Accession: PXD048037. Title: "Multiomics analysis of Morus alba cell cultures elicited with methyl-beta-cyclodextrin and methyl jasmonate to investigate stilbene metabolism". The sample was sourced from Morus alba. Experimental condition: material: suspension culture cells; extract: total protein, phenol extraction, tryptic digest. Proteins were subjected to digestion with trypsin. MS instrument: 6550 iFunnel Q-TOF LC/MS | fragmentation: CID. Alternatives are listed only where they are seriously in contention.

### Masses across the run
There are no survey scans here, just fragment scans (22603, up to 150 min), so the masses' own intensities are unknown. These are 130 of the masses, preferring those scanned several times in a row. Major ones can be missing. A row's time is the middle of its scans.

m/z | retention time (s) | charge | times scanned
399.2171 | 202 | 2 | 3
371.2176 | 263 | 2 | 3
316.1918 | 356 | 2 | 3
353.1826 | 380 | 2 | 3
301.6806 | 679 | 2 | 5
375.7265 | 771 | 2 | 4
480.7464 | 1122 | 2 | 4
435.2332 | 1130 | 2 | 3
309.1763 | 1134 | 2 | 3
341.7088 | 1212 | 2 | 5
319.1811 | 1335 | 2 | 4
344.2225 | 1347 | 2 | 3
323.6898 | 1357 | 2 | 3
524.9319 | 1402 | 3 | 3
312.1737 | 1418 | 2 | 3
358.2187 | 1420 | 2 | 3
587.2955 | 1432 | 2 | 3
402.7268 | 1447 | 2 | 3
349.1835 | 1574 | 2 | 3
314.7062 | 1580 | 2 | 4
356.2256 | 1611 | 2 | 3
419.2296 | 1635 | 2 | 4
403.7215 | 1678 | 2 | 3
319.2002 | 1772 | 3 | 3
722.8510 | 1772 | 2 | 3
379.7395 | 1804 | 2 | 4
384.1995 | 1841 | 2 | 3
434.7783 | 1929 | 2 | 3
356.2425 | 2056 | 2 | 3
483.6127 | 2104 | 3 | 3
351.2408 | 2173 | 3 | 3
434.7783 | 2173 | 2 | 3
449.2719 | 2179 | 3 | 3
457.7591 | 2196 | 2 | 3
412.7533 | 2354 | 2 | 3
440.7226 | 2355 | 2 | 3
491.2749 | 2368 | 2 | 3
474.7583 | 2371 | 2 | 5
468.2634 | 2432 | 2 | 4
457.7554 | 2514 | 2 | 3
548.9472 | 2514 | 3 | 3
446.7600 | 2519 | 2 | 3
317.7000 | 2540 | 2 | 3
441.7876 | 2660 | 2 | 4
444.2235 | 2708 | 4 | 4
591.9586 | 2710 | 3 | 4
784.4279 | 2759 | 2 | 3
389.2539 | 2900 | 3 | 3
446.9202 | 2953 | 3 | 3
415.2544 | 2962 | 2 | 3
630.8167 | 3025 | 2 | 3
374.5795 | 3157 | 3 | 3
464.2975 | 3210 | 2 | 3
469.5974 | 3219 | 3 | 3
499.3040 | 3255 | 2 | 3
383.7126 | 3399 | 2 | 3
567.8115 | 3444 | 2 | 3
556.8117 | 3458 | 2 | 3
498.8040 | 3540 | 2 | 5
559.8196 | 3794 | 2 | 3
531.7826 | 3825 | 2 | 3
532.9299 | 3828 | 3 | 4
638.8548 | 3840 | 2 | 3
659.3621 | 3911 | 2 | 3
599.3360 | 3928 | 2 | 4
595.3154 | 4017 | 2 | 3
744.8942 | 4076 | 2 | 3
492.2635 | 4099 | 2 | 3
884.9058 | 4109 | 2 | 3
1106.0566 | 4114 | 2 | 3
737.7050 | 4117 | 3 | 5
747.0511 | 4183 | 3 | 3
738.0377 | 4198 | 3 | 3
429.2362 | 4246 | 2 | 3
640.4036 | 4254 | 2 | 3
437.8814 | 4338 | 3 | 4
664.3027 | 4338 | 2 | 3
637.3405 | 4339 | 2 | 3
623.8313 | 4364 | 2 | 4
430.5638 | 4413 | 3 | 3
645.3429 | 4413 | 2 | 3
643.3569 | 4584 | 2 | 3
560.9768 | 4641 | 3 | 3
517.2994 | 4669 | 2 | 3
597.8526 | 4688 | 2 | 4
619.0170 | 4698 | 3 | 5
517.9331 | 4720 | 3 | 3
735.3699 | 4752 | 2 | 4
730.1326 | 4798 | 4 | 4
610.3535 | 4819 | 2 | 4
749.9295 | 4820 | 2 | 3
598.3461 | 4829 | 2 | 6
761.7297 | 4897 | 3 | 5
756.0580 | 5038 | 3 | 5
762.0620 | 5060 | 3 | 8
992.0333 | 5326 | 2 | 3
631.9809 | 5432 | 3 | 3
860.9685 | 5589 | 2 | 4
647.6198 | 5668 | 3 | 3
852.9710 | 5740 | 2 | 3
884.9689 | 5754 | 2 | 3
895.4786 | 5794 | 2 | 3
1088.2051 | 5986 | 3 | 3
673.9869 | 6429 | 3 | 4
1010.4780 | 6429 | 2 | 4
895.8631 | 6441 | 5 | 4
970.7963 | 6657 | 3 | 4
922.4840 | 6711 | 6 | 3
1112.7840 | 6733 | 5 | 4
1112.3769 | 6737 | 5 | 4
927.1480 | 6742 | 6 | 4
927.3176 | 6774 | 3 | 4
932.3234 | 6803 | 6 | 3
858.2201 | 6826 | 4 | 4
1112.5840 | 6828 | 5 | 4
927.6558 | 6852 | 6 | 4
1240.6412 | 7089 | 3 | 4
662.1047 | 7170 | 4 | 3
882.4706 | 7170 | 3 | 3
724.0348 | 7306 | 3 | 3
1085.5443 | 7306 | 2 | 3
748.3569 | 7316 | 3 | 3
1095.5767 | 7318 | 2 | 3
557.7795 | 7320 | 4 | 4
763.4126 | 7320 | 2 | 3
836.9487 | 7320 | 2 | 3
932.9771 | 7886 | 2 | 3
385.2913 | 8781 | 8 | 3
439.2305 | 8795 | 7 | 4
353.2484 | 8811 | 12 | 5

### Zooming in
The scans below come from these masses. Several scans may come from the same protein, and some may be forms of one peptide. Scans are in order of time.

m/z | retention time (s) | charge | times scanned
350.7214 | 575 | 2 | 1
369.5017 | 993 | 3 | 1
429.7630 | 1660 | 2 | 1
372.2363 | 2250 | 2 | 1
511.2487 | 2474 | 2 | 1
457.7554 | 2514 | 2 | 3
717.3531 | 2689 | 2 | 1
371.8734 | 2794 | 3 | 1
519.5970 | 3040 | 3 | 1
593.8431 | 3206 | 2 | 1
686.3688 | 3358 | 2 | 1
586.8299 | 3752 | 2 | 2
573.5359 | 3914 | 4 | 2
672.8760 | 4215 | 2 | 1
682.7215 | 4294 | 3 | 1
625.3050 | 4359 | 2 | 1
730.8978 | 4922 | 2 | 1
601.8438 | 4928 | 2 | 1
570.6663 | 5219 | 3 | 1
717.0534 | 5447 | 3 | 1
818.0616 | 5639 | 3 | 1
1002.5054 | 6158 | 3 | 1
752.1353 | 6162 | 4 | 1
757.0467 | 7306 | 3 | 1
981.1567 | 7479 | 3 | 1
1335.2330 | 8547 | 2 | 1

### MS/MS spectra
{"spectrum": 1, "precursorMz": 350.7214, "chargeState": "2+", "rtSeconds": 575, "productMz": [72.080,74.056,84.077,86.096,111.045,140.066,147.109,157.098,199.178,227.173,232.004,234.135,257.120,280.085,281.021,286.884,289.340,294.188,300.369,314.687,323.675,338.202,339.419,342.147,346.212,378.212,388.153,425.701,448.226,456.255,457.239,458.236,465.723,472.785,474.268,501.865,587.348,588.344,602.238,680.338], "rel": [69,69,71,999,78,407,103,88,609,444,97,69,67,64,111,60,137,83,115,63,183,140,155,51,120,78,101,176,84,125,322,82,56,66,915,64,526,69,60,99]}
Match: LIQAGAK
Confidence in the match: strong
Source protein: Putative ankyrin repeat protein (L484_024564, W9RTB3, Morus notabilis)
Assigned peaks: 86.096 imm. L/I, 199.178 a2, 227.173 b2, 338.202 b3-17, 346.212 y4, 457.239 y5-17, 474.268 y5, 587.348 y6

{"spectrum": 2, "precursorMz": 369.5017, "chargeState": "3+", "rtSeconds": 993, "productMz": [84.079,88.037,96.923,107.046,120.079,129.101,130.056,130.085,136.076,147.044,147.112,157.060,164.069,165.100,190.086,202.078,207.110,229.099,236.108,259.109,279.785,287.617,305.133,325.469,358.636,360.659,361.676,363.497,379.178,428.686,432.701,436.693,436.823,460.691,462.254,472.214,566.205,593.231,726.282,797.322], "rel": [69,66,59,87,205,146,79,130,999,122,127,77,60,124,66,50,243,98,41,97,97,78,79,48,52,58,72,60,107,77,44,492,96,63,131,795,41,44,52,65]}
Match: YADSHEWAK
Confidence in the match: very strong
Source protein: Glycine cleavage system H protein (L484_009633, W9RF35, Morus notabilis)
Assigned peaks: 88.037 imm. D, 129.101 y1-18, 130.085 y1-17, 136.076 imm. Y, 147.112 y1, 207.110 a2, 287.617 b5^2, 363.497 precursor-18^3, 379.178 y6^2, 436.693 y7^2, 472.214 y8^2

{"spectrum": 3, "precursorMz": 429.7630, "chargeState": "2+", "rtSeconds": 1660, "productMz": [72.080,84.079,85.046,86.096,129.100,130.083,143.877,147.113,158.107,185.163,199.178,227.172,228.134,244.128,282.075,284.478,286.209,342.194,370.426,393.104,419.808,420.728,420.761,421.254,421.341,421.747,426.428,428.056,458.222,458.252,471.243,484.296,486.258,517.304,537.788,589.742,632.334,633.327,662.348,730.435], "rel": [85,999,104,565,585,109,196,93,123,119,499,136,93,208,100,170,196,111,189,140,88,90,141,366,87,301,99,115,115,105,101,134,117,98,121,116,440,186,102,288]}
Match: KDEILLK
Confidence in the match: strong
Source protein: Putative quinone-oxidoreductase-like protein (L484_015814, W9RLQ1, Morus notabilis)
Assigned peaks: 84.079 imm. K-17, 86.096 imm. L/I, 147.113 y1, 244.128 b2, 420.761 precursor-18^2, 421.254 precursor-17^2, 471.243 int. DEIL, 486.258 b4, 730.435 y6

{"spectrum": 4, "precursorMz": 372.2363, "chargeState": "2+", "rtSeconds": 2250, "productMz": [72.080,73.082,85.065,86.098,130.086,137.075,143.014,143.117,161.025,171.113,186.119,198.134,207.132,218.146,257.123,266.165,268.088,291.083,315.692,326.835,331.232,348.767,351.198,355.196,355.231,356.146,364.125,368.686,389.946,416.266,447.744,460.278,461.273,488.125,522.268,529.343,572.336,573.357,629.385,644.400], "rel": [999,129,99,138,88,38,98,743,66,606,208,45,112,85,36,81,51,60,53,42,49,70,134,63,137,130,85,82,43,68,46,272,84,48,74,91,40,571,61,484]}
Match: VAIELAK
Confidence in the match: moderate
Source protein: Dienelactone hydrolase domain-containing protein (L484_010046, W9RU12, Morus notabilis), if the peptide is right
Assigned peaks: 72.080 imm. V, 73.082 imm. V 13C, 86.098 imm. L/I, 130.086 y1-17, 143.117 a2, 171.113 b2, 218.146 y2, 331.232 y3, 460.278 y4, 573.357 y5, 644.400 y6

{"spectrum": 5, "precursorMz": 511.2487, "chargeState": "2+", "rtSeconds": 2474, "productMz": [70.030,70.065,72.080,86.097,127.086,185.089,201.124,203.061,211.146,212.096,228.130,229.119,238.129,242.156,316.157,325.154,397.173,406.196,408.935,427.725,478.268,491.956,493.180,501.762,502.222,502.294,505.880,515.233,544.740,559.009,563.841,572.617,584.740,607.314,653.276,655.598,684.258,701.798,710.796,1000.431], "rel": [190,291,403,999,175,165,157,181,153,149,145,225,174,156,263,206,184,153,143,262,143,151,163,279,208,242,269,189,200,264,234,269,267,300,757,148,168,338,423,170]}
Match: EADVESMIK
Confidence in the match: strong
Source protein: 3-oxoacyl-[acyl-carrier-protein] reductase (L484_006732, W9RTD1, Morus notabilis)
Assigned peaks: 72.080 imm. V, 86.097 imm. L/I, 397.173 b4-18, 478.268 y4, 607.314 y5

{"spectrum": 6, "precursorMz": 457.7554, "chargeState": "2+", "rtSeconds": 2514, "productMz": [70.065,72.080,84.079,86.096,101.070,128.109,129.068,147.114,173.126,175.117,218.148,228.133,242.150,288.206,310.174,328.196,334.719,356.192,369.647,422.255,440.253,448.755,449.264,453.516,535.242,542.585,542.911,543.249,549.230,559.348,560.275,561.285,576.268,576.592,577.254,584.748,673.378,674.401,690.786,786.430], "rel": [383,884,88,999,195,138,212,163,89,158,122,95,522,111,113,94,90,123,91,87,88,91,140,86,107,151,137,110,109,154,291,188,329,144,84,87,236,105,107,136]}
Match: GALIYSYK
Confidence in the match: strong
Source protein: Inhibitor I9 domain-containing protein (L484_003889, W9S1E1, Morus notabilis)
Assigned peaks: 86.096 imm. L/I, 101.070 a2, 129.068 b2, 147.114 y1, 242.150 b3, 310.174 y2, 448.755 precursor-18^2, 543.249 y4-17, 560.275 y4, 786.430 y6

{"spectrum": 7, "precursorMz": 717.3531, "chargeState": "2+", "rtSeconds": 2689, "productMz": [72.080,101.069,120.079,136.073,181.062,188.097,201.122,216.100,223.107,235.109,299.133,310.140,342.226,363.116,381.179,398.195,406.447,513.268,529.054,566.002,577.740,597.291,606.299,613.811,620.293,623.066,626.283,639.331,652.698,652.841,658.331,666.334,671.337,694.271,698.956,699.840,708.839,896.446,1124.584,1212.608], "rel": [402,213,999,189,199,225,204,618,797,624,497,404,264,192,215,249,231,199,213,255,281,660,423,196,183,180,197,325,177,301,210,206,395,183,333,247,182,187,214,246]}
Match: SQTVQLHSATASFG
Confidence in the match: strong
Source protein: Inhibitor I9 domain-containing protein (L484_003889, W9S1E1, Morus notabilis)
Assigned peaks: 72.080 imm. V, 120.079 imm. F, 201.122 int. TV, 216.100 b2, 223.107 y2, 235.109 int. SF, 299.133 b3-18, 310.140 y3, 381.179 y4, 597.291 b12-18^2, 606.299 b12^2, 671.337 b13-17^2, 708.839 precursor-17^2, 1124.584 b11

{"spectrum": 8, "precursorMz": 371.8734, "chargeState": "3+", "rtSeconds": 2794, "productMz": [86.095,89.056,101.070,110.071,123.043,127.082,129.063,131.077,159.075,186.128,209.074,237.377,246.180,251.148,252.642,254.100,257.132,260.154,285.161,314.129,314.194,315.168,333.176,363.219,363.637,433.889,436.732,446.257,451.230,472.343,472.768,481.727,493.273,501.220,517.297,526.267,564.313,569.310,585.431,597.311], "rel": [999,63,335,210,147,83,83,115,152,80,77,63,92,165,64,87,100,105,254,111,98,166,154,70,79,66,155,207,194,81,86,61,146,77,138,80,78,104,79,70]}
Match: GALHFAAIEGK
Confidence in the match: very strong
Source protein: Putative ankyrin repeat protein (L484_024564, W9RTB3, Morus notabilis)
Assigned peaks: 86.095 imm. L/I, 101.070 a2, 110.071 imm. H, 129.063 b2, 251.148 int. LH, 315.168 y3-18, 333.176 y3, 436.732 y8^2, 446.257 y4, 493.273 y9^2, 517.297 y5, 526.267 b5, 597.311 b6

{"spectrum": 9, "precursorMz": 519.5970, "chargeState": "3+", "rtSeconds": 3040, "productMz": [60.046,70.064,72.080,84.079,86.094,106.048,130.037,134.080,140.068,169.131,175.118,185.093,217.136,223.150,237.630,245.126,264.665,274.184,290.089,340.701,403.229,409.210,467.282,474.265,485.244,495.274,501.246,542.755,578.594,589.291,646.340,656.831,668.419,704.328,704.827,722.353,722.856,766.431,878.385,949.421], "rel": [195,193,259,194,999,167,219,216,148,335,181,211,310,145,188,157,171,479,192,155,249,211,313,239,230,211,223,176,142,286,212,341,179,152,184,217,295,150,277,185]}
Match: IMLHLASSDDAEVR
Confidence in the match: very strong
Source protein: Hsp70-binding protein 1 (L484_009458, W9RWP5, Morus notabilis)
Assigned peaks: 72.080 imm. V, 86.094 imm. L/I, 175.118 y1, 217.136 a2, 274.184 y2, 403.229 y3, 467.282 a4, 474.265 y4, 495.274 b4, 589.291 y5, 656.831 y12^2, 704.328 y6, 722.353 y13^2, 722.856 y13^2 13C, 766.431 b7, 878.385 y8, 949.421 y9

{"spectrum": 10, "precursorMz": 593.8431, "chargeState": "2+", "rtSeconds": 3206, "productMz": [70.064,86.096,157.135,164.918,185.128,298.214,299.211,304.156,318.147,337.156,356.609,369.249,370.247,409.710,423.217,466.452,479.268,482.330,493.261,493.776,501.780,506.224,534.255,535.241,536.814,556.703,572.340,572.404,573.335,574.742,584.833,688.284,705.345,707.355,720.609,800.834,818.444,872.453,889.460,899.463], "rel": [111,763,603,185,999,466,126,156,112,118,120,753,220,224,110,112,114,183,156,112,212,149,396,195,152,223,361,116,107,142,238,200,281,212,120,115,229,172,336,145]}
Match: ALLALK(carb)TEER
Confidence in the match: strong
Source protein: Hyaluronan/mRNA-binding protein domain-containing protein (L484_024026, W9RPW5, Morus notabilis)
Assigned peaks: 86.096 imm. L/I, 157.135 a2, 185.128 b2, 298.214 b3, 304.156 y2, 369.249 b4, 482.330 b5, 493.261 y8-17^2, 501.780 y8^2, 534.255 y4, 584.833 precursor-18^2, 705.345 y5, 818.444 y6, 872.453 y7-17, 889.460 y7

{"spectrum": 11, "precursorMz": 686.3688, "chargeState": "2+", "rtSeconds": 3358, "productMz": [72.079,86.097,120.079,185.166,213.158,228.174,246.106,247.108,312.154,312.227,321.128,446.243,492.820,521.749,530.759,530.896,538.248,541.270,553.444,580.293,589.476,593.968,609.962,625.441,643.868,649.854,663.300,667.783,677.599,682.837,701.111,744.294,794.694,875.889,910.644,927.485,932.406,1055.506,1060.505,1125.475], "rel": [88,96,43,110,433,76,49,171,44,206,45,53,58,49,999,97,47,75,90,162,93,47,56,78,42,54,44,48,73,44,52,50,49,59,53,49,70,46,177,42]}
Match: LVVPN(deam)GSC(cam)GGIIGK
Confidence in the match: very weak
Source protein: RNA-binding protein Nova-1 (L484_007994, W9QT90, Morus notabilis), if the peptide is right
Assigned peaks: 72.079 imm. V, 86.097 imm. L/I, 185.166 a2, 213.158 b2, 312.154 int. VPN(deam), 312.227 b3, 521.749 y11-18^2, 530.759 y11^2, 580.293 y12^2, 1055.506 b11, 1060.505 y11

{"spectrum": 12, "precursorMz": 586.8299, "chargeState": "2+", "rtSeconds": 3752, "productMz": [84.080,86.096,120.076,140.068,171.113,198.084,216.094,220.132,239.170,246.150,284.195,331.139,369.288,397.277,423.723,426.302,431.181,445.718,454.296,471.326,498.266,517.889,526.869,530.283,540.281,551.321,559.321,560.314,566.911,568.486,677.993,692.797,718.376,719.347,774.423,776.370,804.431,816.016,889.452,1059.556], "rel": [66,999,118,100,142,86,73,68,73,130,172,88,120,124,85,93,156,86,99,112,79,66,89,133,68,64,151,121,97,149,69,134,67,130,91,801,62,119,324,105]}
Match: IGILGC(cam)AEIAR
Confidence in the match: very strong
Source protein: Putative oxidoreductase (L484_016460, W9QXT2, Morus notabilis)
Assigned peaks: 86.096 imm. L/I, 171.113 b2, 284.195 b3, 331.139 int. LGC(cam), 397.277 b4, 426.302 a5, 454.296 b5, 530.283 y10^2, 559.321 y5, 719.347 y6, 776.370 y7, 889.452 y8, 1059.556 y10

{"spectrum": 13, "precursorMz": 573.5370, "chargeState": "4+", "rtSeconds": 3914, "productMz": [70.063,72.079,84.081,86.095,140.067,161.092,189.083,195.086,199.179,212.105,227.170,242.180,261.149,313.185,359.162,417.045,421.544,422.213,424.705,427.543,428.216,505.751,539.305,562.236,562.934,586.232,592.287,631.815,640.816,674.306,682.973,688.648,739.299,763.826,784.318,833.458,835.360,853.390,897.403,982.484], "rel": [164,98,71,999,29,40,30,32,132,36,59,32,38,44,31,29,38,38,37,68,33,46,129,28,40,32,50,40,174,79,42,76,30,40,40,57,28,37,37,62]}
Match: unidentified

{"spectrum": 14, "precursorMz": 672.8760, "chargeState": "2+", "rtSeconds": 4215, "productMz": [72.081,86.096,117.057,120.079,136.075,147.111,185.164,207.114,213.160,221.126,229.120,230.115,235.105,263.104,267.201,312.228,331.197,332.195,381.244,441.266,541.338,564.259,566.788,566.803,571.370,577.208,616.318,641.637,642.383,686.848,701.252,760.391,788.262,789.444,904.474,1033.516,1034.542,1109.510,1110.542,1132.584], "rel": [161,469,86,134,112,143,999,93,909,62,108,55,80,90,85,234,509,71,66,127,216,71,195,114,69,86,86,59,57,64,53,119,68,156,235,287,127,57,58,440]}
Match: LVVEDFTPLPSK
Confidence in the match: very strong
Source protein: UTP--glucose-1-phosphate uridylyltransferase (L484_007784, W9S3E1, Morus notabilis)
Assigned peaks: 72.081 imm. V, 86.096 imm. L/I, 120.079 imm. F, 147.111 y1, 185.164 a2, 213.160 b2, 229.120 int. VE, 235.105 int. DF-28, 263.104 int. DF, 312.228 b3, 331.197 y3, 441.266 b4, 541.338 y5, 566.803 y10^2, 642.383 y6, 789.444 y7, 904.474 y8, 1033.516 y9, 1132.584 y10

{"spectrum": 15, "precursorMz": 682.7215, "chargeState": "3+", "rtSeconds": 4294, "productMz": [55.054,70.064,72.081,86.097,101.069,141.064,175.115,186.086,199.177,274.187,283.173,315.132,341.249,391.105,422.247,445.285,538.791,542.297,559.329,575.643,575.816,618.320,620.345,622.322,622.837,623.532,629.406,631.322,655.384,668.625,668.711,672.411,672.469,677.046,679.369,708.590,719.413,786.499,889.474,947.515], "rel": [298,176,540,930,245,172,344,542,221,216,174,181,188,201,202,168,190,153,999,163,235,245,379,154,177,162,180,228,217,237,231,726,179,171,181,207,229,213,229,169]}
Match: LGVVNHVVEEGQLLNK(carb)VR
Confidence in the match: strong
Source protein: 3-hydroxybutyryl-CoA dehydratase (L484_009258, W9SEF1, Morus notabilis)
Assigned peaks: 72.081 imm. V, 86.097 imm. L/I, 101.069 imm. Q, 175.115 y1, 186.086 int. GQ, 274.187 y2, 445.285 y3, 538.791 b10^2, 542.297 y4-17, 559.329 y4, 620.345 b6, 622.322 b12-18^2, 631.322 b12^2, 655.384 y5-17, 672.411 y5, 677.046 precursor-17^3, 679.369 b13-17^2, 719.413 b7, 947.515 b9

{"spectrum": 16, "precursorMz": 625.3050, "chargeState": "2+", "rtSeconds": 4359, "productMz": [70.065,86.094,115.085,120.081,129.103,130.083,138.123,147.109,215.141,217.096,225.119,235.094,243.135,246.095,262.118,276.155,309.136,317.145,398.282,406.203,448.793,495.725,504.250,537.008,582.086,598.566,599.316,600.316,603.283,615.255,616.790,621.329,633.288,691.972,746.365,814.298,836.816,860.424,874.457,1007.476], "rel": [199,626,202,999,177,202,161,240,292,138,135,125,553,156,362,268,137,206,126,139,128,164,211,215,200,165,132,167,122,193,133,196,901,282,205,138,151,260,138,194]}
Match: ELFNLPMEEK
Confidence in the match: strong
Source protein: Protein SRG1 (L484_015629, W9QY27, Morus notabilis)
Assigned peaks: 70.065 imm. P, 86.094 imm. L/I, 120.081 imm. F, 129.103 y1-18, 215.141 a2, 225.119 b2-18, 243.135 b2, 262.118 int. FN, 276.155 y2, 317.145 y5^2, 495.725 y8-17^2, 504.250 b4, 599.316 b5-18, 616.790 precursor-17^2, 633.288 y5, 746.365 y6, 860.424 y7, 1007.476 y8

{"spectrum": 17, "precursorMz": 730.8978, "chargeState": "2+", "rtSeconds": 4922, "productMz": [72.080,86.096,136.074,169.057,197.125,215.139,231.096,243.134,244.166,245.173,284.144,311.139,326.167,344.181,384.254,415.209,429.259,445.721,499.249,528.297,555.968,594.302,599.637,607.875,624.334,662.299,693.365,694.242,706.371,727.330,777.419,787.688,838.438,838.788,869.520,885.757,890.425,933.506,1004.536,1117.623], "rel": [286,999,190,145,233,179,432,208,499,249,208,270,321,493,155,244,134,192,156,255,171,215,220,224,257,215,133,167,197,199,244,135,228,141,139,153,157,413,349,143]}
Match: ITEIAGVALSFDPK
Confidence in the match: strong
Source protein: Glutamine synthetase (L484_001109, W9SNP7, Morus notabilis)
Assigned peaks: 72.080 imm. V, 86.096 imm. L/I, 197.125 b2-18, 215.139 b2, 231.096 int. TE, 243.134 int. EI, 244.166 y2, 326.167 b3-18, 344.181 b3, 528.297 b5, 706.371 y6, 777.419 y7, 933.506 y9, 1004.536 y10, 1117.623 y11

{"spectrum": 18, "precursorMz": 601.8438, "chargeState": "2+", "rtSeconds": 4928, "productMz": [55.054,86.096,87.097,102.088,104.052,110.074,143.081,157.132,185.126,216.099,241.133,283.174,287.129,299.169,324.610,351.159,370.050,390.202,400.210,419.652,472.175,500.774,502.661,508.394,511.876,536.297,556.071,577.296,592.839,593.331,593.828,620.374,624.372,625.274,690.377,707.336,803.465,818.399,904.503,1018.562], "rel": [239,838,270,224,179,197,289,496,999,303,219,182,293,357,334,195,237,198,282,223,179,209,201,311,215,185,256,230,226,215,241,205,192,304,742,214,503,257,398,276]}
Match: IANTILDLMAK
Confidence in the match: very strong
Source protein: Protein SRG1 (L484_015629, W9QY27, Morus notabilis)
Assigned peaks: 86.096 imm. L/I, 104.052 imm. M, 157.132 a2, 185.126 b2, 299.169 b3, 400.210 b4, 500.774 y9-18^2, 536.297 y10-18^2, 577.296 y5, 592.839 precursor-18^2, 593.331 precursor-17^2, 593.828 precursor-17^2 13C, 690.377 y6, 803.465 y7, 904.503 y8, 1018.562 y9

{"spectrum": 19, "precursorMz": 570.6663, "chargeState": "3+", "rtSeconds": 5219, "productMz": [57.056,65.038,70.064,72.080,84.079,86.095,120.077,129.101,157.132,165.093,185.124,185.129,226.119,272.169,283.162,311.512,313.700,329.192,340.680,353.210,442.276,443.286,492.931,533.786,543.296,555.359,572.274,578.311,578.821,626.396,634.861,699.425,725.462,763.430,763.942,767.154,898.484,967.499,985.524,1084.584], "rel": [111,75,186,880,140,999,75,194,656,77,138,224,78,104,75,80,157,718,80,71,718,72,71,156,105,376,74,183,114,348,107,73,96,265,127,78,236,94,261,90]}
Match: none found

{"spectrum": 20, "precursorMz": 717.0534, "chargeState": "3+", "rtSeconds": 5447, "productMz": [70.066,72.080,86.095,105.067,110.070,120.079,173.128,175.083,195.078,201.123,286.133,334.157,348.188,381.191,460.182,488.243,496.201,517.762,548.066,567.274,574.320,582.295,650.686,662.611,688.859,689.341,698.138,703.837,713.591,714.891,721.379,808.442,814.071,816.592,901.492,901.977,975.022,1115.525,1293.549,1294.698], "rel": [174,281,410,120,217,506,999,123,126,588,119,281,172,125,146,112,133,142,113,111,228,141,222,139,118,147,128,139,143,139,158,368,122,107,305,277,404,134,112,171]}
Match: SIFWIAHPGGPAILDQVEAK
Confidence in the match: strong
Source protein: Chalcone synthase 4 (CHS4, A0A1B2LQS3, Morus notabilis)
Assigned peaks: 70.066 imm. P, 72.080 imm. V, 86.095 imm. L/I, 110.070 imm. H, 120.079 imm. F, 173.128 a2, 201.123 b2, 334.157 int. FW, 348.188 b3, 574.320 y5, 582.295 b11^2, 689.341 y6, 808.442 y16^2, 901.492 y17^2, 901.977 b17^2, 975.022 y18^2, 1294.698 y13

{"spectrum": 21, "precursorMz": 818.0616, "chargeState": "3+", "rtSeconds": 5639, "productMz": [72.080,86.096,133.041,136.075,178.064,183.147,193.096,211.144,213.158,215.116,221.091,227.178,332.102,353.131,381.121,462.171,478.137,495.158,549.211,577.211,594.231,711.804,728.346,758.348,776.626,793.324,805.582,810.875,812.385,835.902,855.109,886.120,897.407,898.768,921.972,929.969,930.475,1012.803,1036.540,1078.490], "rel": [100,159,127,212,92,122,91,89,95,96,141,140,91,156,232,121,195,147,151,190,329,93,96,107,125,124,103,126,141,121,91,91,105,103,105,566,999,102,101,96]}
Match: YGC(cam)NVPLLLMNSFNTHDDTLK
Confidence in the match: strong
Source protein: UTP--glucose-1-phosphate uridylyltransferase (L484_007784, W9S3E1, Morus notabilis)
Assigned peaks: 72.080 imm. V, 86.096 imm. L/I, 133.041 imm. C(cam), 136.075 imm. Y, 183.147 int. PL-28, 193.096 a2, 211.144 int. PL, 221.091 b2, 332.102 int. GC(cam)N, 381.121 b3, 478.137 b4-17, 495.158 b4, 577.211 b5-17, 594.231 b5, 812.385 precursor-17^3, 929.969 y16^2, 930.475 y16^2 13C

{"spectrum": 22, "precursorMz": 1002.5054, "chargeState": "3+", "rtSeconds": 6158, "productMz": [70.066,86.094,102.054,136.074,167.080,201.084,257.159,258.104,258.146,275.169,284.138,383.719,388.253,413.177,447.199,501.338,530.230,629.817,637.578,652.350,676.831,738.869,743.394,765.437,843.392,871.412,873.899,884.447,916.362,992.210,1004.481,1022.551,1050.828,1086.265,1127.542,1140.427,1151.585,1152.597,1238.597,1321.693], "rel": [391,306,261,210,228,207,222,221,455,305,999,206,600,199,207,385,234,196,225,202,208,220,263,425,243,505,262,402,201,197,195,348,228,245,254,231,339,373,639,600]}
Match: IFSHPDVIAEEPWYGIEQEYTLLQK
Confidence in the match: strong
Source protein: Glutamine synthetase (L484_001109, W9SNP7, Morus notabilis)
Assigned peaks: 70.066 imm. P, 86.094 imm. L/I, 102.054 imm. E, 136.074 imm. Y, 201.084 int. AE, 257.159 y2-18, 258.146 y2-17, 275.169 y2, 284.138 int. PW, 388.253 y3, 413.177 int. EPW, 447.199 int. PWY, 501.338 y4, 652.350 y11-18^2, 871.412 b15^2, 884.447 y14^2, 1004.481 y16-18^2, 1022.551 y8, 1151.585 y9, 1152.597 y9 13C, 1238.597 b11, 1321.693 y11

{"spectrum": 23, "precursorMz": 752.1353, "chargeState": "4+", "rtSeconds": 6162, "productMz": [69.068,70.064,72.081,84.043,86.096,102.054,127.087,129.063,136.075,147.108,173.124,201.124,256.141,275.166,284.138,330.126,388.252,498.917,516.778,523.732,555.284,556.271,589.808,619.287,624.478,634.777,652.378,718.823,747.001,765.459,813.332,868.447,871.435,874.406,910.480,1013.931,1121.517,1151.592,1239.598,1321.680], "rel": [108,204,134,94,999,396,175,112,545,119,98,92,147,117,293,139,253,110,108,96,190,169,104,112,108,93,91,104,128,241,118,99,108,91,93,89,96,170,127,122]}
The same neutral mass as scan 22, at another charge and at about the same time. Shared peaks include that scan's y2, y3, y9 and y11.
Match: IFSHPDVIAEEPWYGIEQEYTLLQK
Confidence in the match: strong
Source protein: Glutamine synthetase (L484_001109, W9SNP7, Morus notabilis)
Assigned peaks: 70.064 imm. P, 72.081 imm. V, 84.043 imm. E-18, 86.096 imm. L/I, 102.054 imm. E, 136.075 imm. Y, 256.141 int. PW-28, 275.166 y2, 284.138 int. PW, 330.126 int. AEE, 388.252 y3, 555.284 b10^2, 765.459 y6, 1151.592 y9, 1321.680 y11

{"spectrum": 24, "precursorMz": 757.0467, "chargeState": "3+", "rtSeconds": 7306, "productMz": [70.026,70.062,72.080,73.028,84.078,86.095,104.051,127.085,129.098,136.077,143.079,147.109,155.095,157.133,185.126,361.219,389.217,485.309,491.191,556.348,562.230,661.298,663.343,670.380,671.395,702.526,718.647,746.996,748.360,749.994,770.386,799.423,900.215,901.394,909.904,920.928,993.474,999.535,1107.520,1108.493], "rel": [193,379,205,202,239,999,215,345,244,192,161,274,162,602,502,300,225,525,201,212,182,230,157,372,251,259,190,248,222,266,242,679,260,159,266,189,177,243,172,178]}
Match: AIGFIDMMIDYSLENAPLQK
Confidence in the match: strong
Source protein: Enoyl-[acyl-carrier-protein] reductase [NADH], chloroplastic (L484_018412, W9QYC5, Morus notabilis)
Assigned peaks: 70.062 imm. P, 86.095 imm. L/I, 104.051 imm. M, 136.077 imm. Y, 147.109 y1, 157.133 a2, 185.126 b2, 361.219 a4, 389.217 b4, 485.309 y4, 491.191 int. IDMM, 556.348 y5, 670.380 y6, 748.360 b7, 799.423 y7, 999.535 y9, 1107.520 b10

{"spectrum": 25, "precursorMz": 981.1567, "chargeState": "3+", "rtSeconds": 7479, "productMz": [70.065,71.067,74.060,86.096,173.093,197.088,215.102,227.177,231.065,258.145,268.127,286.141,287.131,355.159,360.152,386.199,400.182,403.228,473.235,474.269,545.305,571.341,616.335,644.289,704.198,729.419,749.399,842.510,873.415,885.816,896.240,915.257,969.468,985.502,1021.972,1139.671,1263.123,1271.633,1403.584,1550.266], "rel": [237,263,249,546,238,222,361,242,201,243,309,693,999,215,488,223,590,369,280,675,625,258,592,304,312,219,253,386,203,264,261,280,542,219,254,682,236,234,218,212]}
Match: no reliable match

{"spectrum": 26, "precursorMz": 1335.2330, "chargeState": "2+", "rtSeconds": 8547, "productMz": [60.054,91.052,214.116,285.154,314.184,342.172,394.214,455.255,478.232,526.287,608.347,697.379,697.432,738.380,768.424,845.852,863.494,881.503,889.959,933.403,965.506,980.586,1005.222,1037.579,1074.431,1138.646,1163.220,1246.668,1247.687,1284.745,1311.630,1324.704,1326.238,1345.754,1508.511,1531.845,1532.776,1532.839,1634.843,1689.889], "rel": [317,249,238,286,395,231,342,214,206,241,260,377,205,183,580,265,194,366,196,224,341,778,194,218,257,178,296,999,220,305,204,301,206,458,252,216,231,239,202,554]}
Match: ALAAAGAEILVGTWVPALNIFESSLR
Confidence in the match: strong
Source protein: Enoyl-[acyl-carrier-protein] reductase [NADH], chloroplastic (L484_018412, W9QYC5, Morus notabilis)
Assigned peaks: 214.116 int. AAA, 455.255 b6, 738.380 y6, 768.424 b9, 863.494 b10-18, 881.503 b10, 965.506 y8, 980.586 b11, 1037.579 b12, 1138.646 b13, 1246.668 y11, 1324.704 b14, 1326.238 precursor-18^2, 1345.754 y12, 1531.845 y13, 1532.839 y13 13C, 1689.889 y15

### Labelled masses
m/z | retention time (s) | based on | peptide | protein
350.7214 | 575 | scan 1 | LIQAGAK | Putative ankyrin repeat protein (W9RTB3)
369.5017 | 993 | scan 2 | YADSHEWAK | Glycine cleavage system H protein (W9RF35)
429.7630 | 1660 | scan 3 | KDEILLK | Putative quinone-oxidoreductase-like protein (W9RLQ1)
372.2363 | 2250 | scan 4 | VAIELAK (uncertain) | Dienelactone hydrolase domain-containing protein (W9RU12), if the peptide is right
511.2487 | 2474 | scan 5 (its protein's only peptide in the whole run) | EADVESMIK | 3-oxoacyl-[acyl-carrier-protein] reductase (W9RTD1) (rests on one peptide)
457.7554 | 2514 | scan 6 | GALIYSYK | Inhibitor I9 domain-containing protein (W9S1E1)
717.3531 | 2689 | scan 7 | SQTVQLHSATASFG | Inhibitor I9 domain-containing protein (W9S1E1)
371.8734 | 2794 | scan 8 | GALHFAAIEGK | Putative ankyrin repeat protein (W9RTB3)
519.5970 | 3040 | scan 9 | IMLHLASSDDAEVR | Hsp70-binding protein 1 (W9RWP5)
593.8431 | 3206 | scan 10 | ALLALK(carb)TEER | Hyaluronan/mRNA-binding protein domain-containing protein (W9RPW5)
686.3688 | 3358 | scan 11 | LVVPN(deam)GSC(cam)GGIIGK (only a guess) | RNA-binding protein Nova-1 (W9QT90), if the peptide is right
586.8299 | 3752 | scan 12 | IGILGC(cam)AEIAR | Putative oxidoreductase (W9QXT2)
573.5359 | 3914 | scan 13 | unassigned | -
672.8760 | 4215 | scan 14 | LVVEDFTPLPSK | UTP--glucose-1-phosphate uridylyltransferase (W9S3E1)
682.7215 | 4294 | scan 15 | LGVVNHVVEEGQLLNK(carb)VR | 3-hydroxybutyryl-CoA dehydratase (W9SEF1)
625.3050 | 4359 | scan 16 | ELFNLPMEEK | Protein SRG1 (W9QY27)
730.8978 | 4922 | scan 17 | ITEIAGVALSFDPK | Glutamine synthetase (W9SNP7)
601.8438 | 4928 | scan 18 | IANTILDLMAK | Protein SRG1 (W9QY27)
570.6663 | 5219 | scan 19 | unassigned | -
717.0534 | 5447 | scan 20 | SIFWIAHPGGPAILDQVEAK | CHS4
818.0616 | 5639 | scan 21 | YGC(cam)NVPLLLMNSFNTHDDTLK | UTP--glucose-1-phosphate uridylyltransferase (W9S3E1)
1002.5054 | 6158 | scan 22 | IFSHPDVIAEEPWYGIEQEYTLLQK | Glutamine synthetase (W9SNP7)
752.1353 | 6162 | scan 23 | IFSHPDVIAEEPWYGIEQEYTLLQK | Glutamine synthetase (W9SNP7)
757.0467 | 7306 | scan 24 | AIGFIDMMIDYSLENAPLQK | Enoyl-[acyl-carrier-protein] reductase [NADH], chloroplastic (W9QYC5)
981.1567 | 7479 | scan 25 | unassigned | -
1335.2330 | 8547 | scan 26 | ALAAAGAEILVGTWVPALNIFESSLR | Enoyl-[acyl-carrier-protein] reductase [NADH], chloroplastic (W9QYC5)

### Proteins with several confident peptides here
- Scans 1 and 8: 2 peptides of Putative ankyrin repeat protein (L484_024564, W9RTB3, Morus notabilis). These scans cover residues 57-67 and 206-212 of its 464 residues.
- Scans 6 and 7: 2 peptides of Inhibitor I9 domain-containing protein (L484_003889, W9S1E1, Morus notabilis). These scans cover residues 56-63 and 93-106 of its 106 residues.
- Scans 14 and 21: 2 peptides of UTP--glucose-1-phosphate uridylyltransferase (L484_007784, W9S3E1, Morus notabilis). These scans cover residues 133-153 and 176-187 of its 688 residues.
- Scans 16 and 18: 2 peptides of Protein SRG1 (L484_015629, W9QY27, Morus notabilis). These scans cover residues 109-118 and 185-195 of its 367 residues.
- Scans 17, 22 and 23: 2 peptides of Glutamine synthetase (L484_001109, W9SNP7, Morus notabilis). These scans cover residues 113-137 and 224-237 of its 327 residues.
- Scans 24 and 26: 2 peptides of Enoyl-[acyl-carrier-protein] reductase [NADH], chloroplastic (L484_018412, W9QYC5, Morus notabilis). These scans cover residues 111-136 and 315-334 of its 389 residues.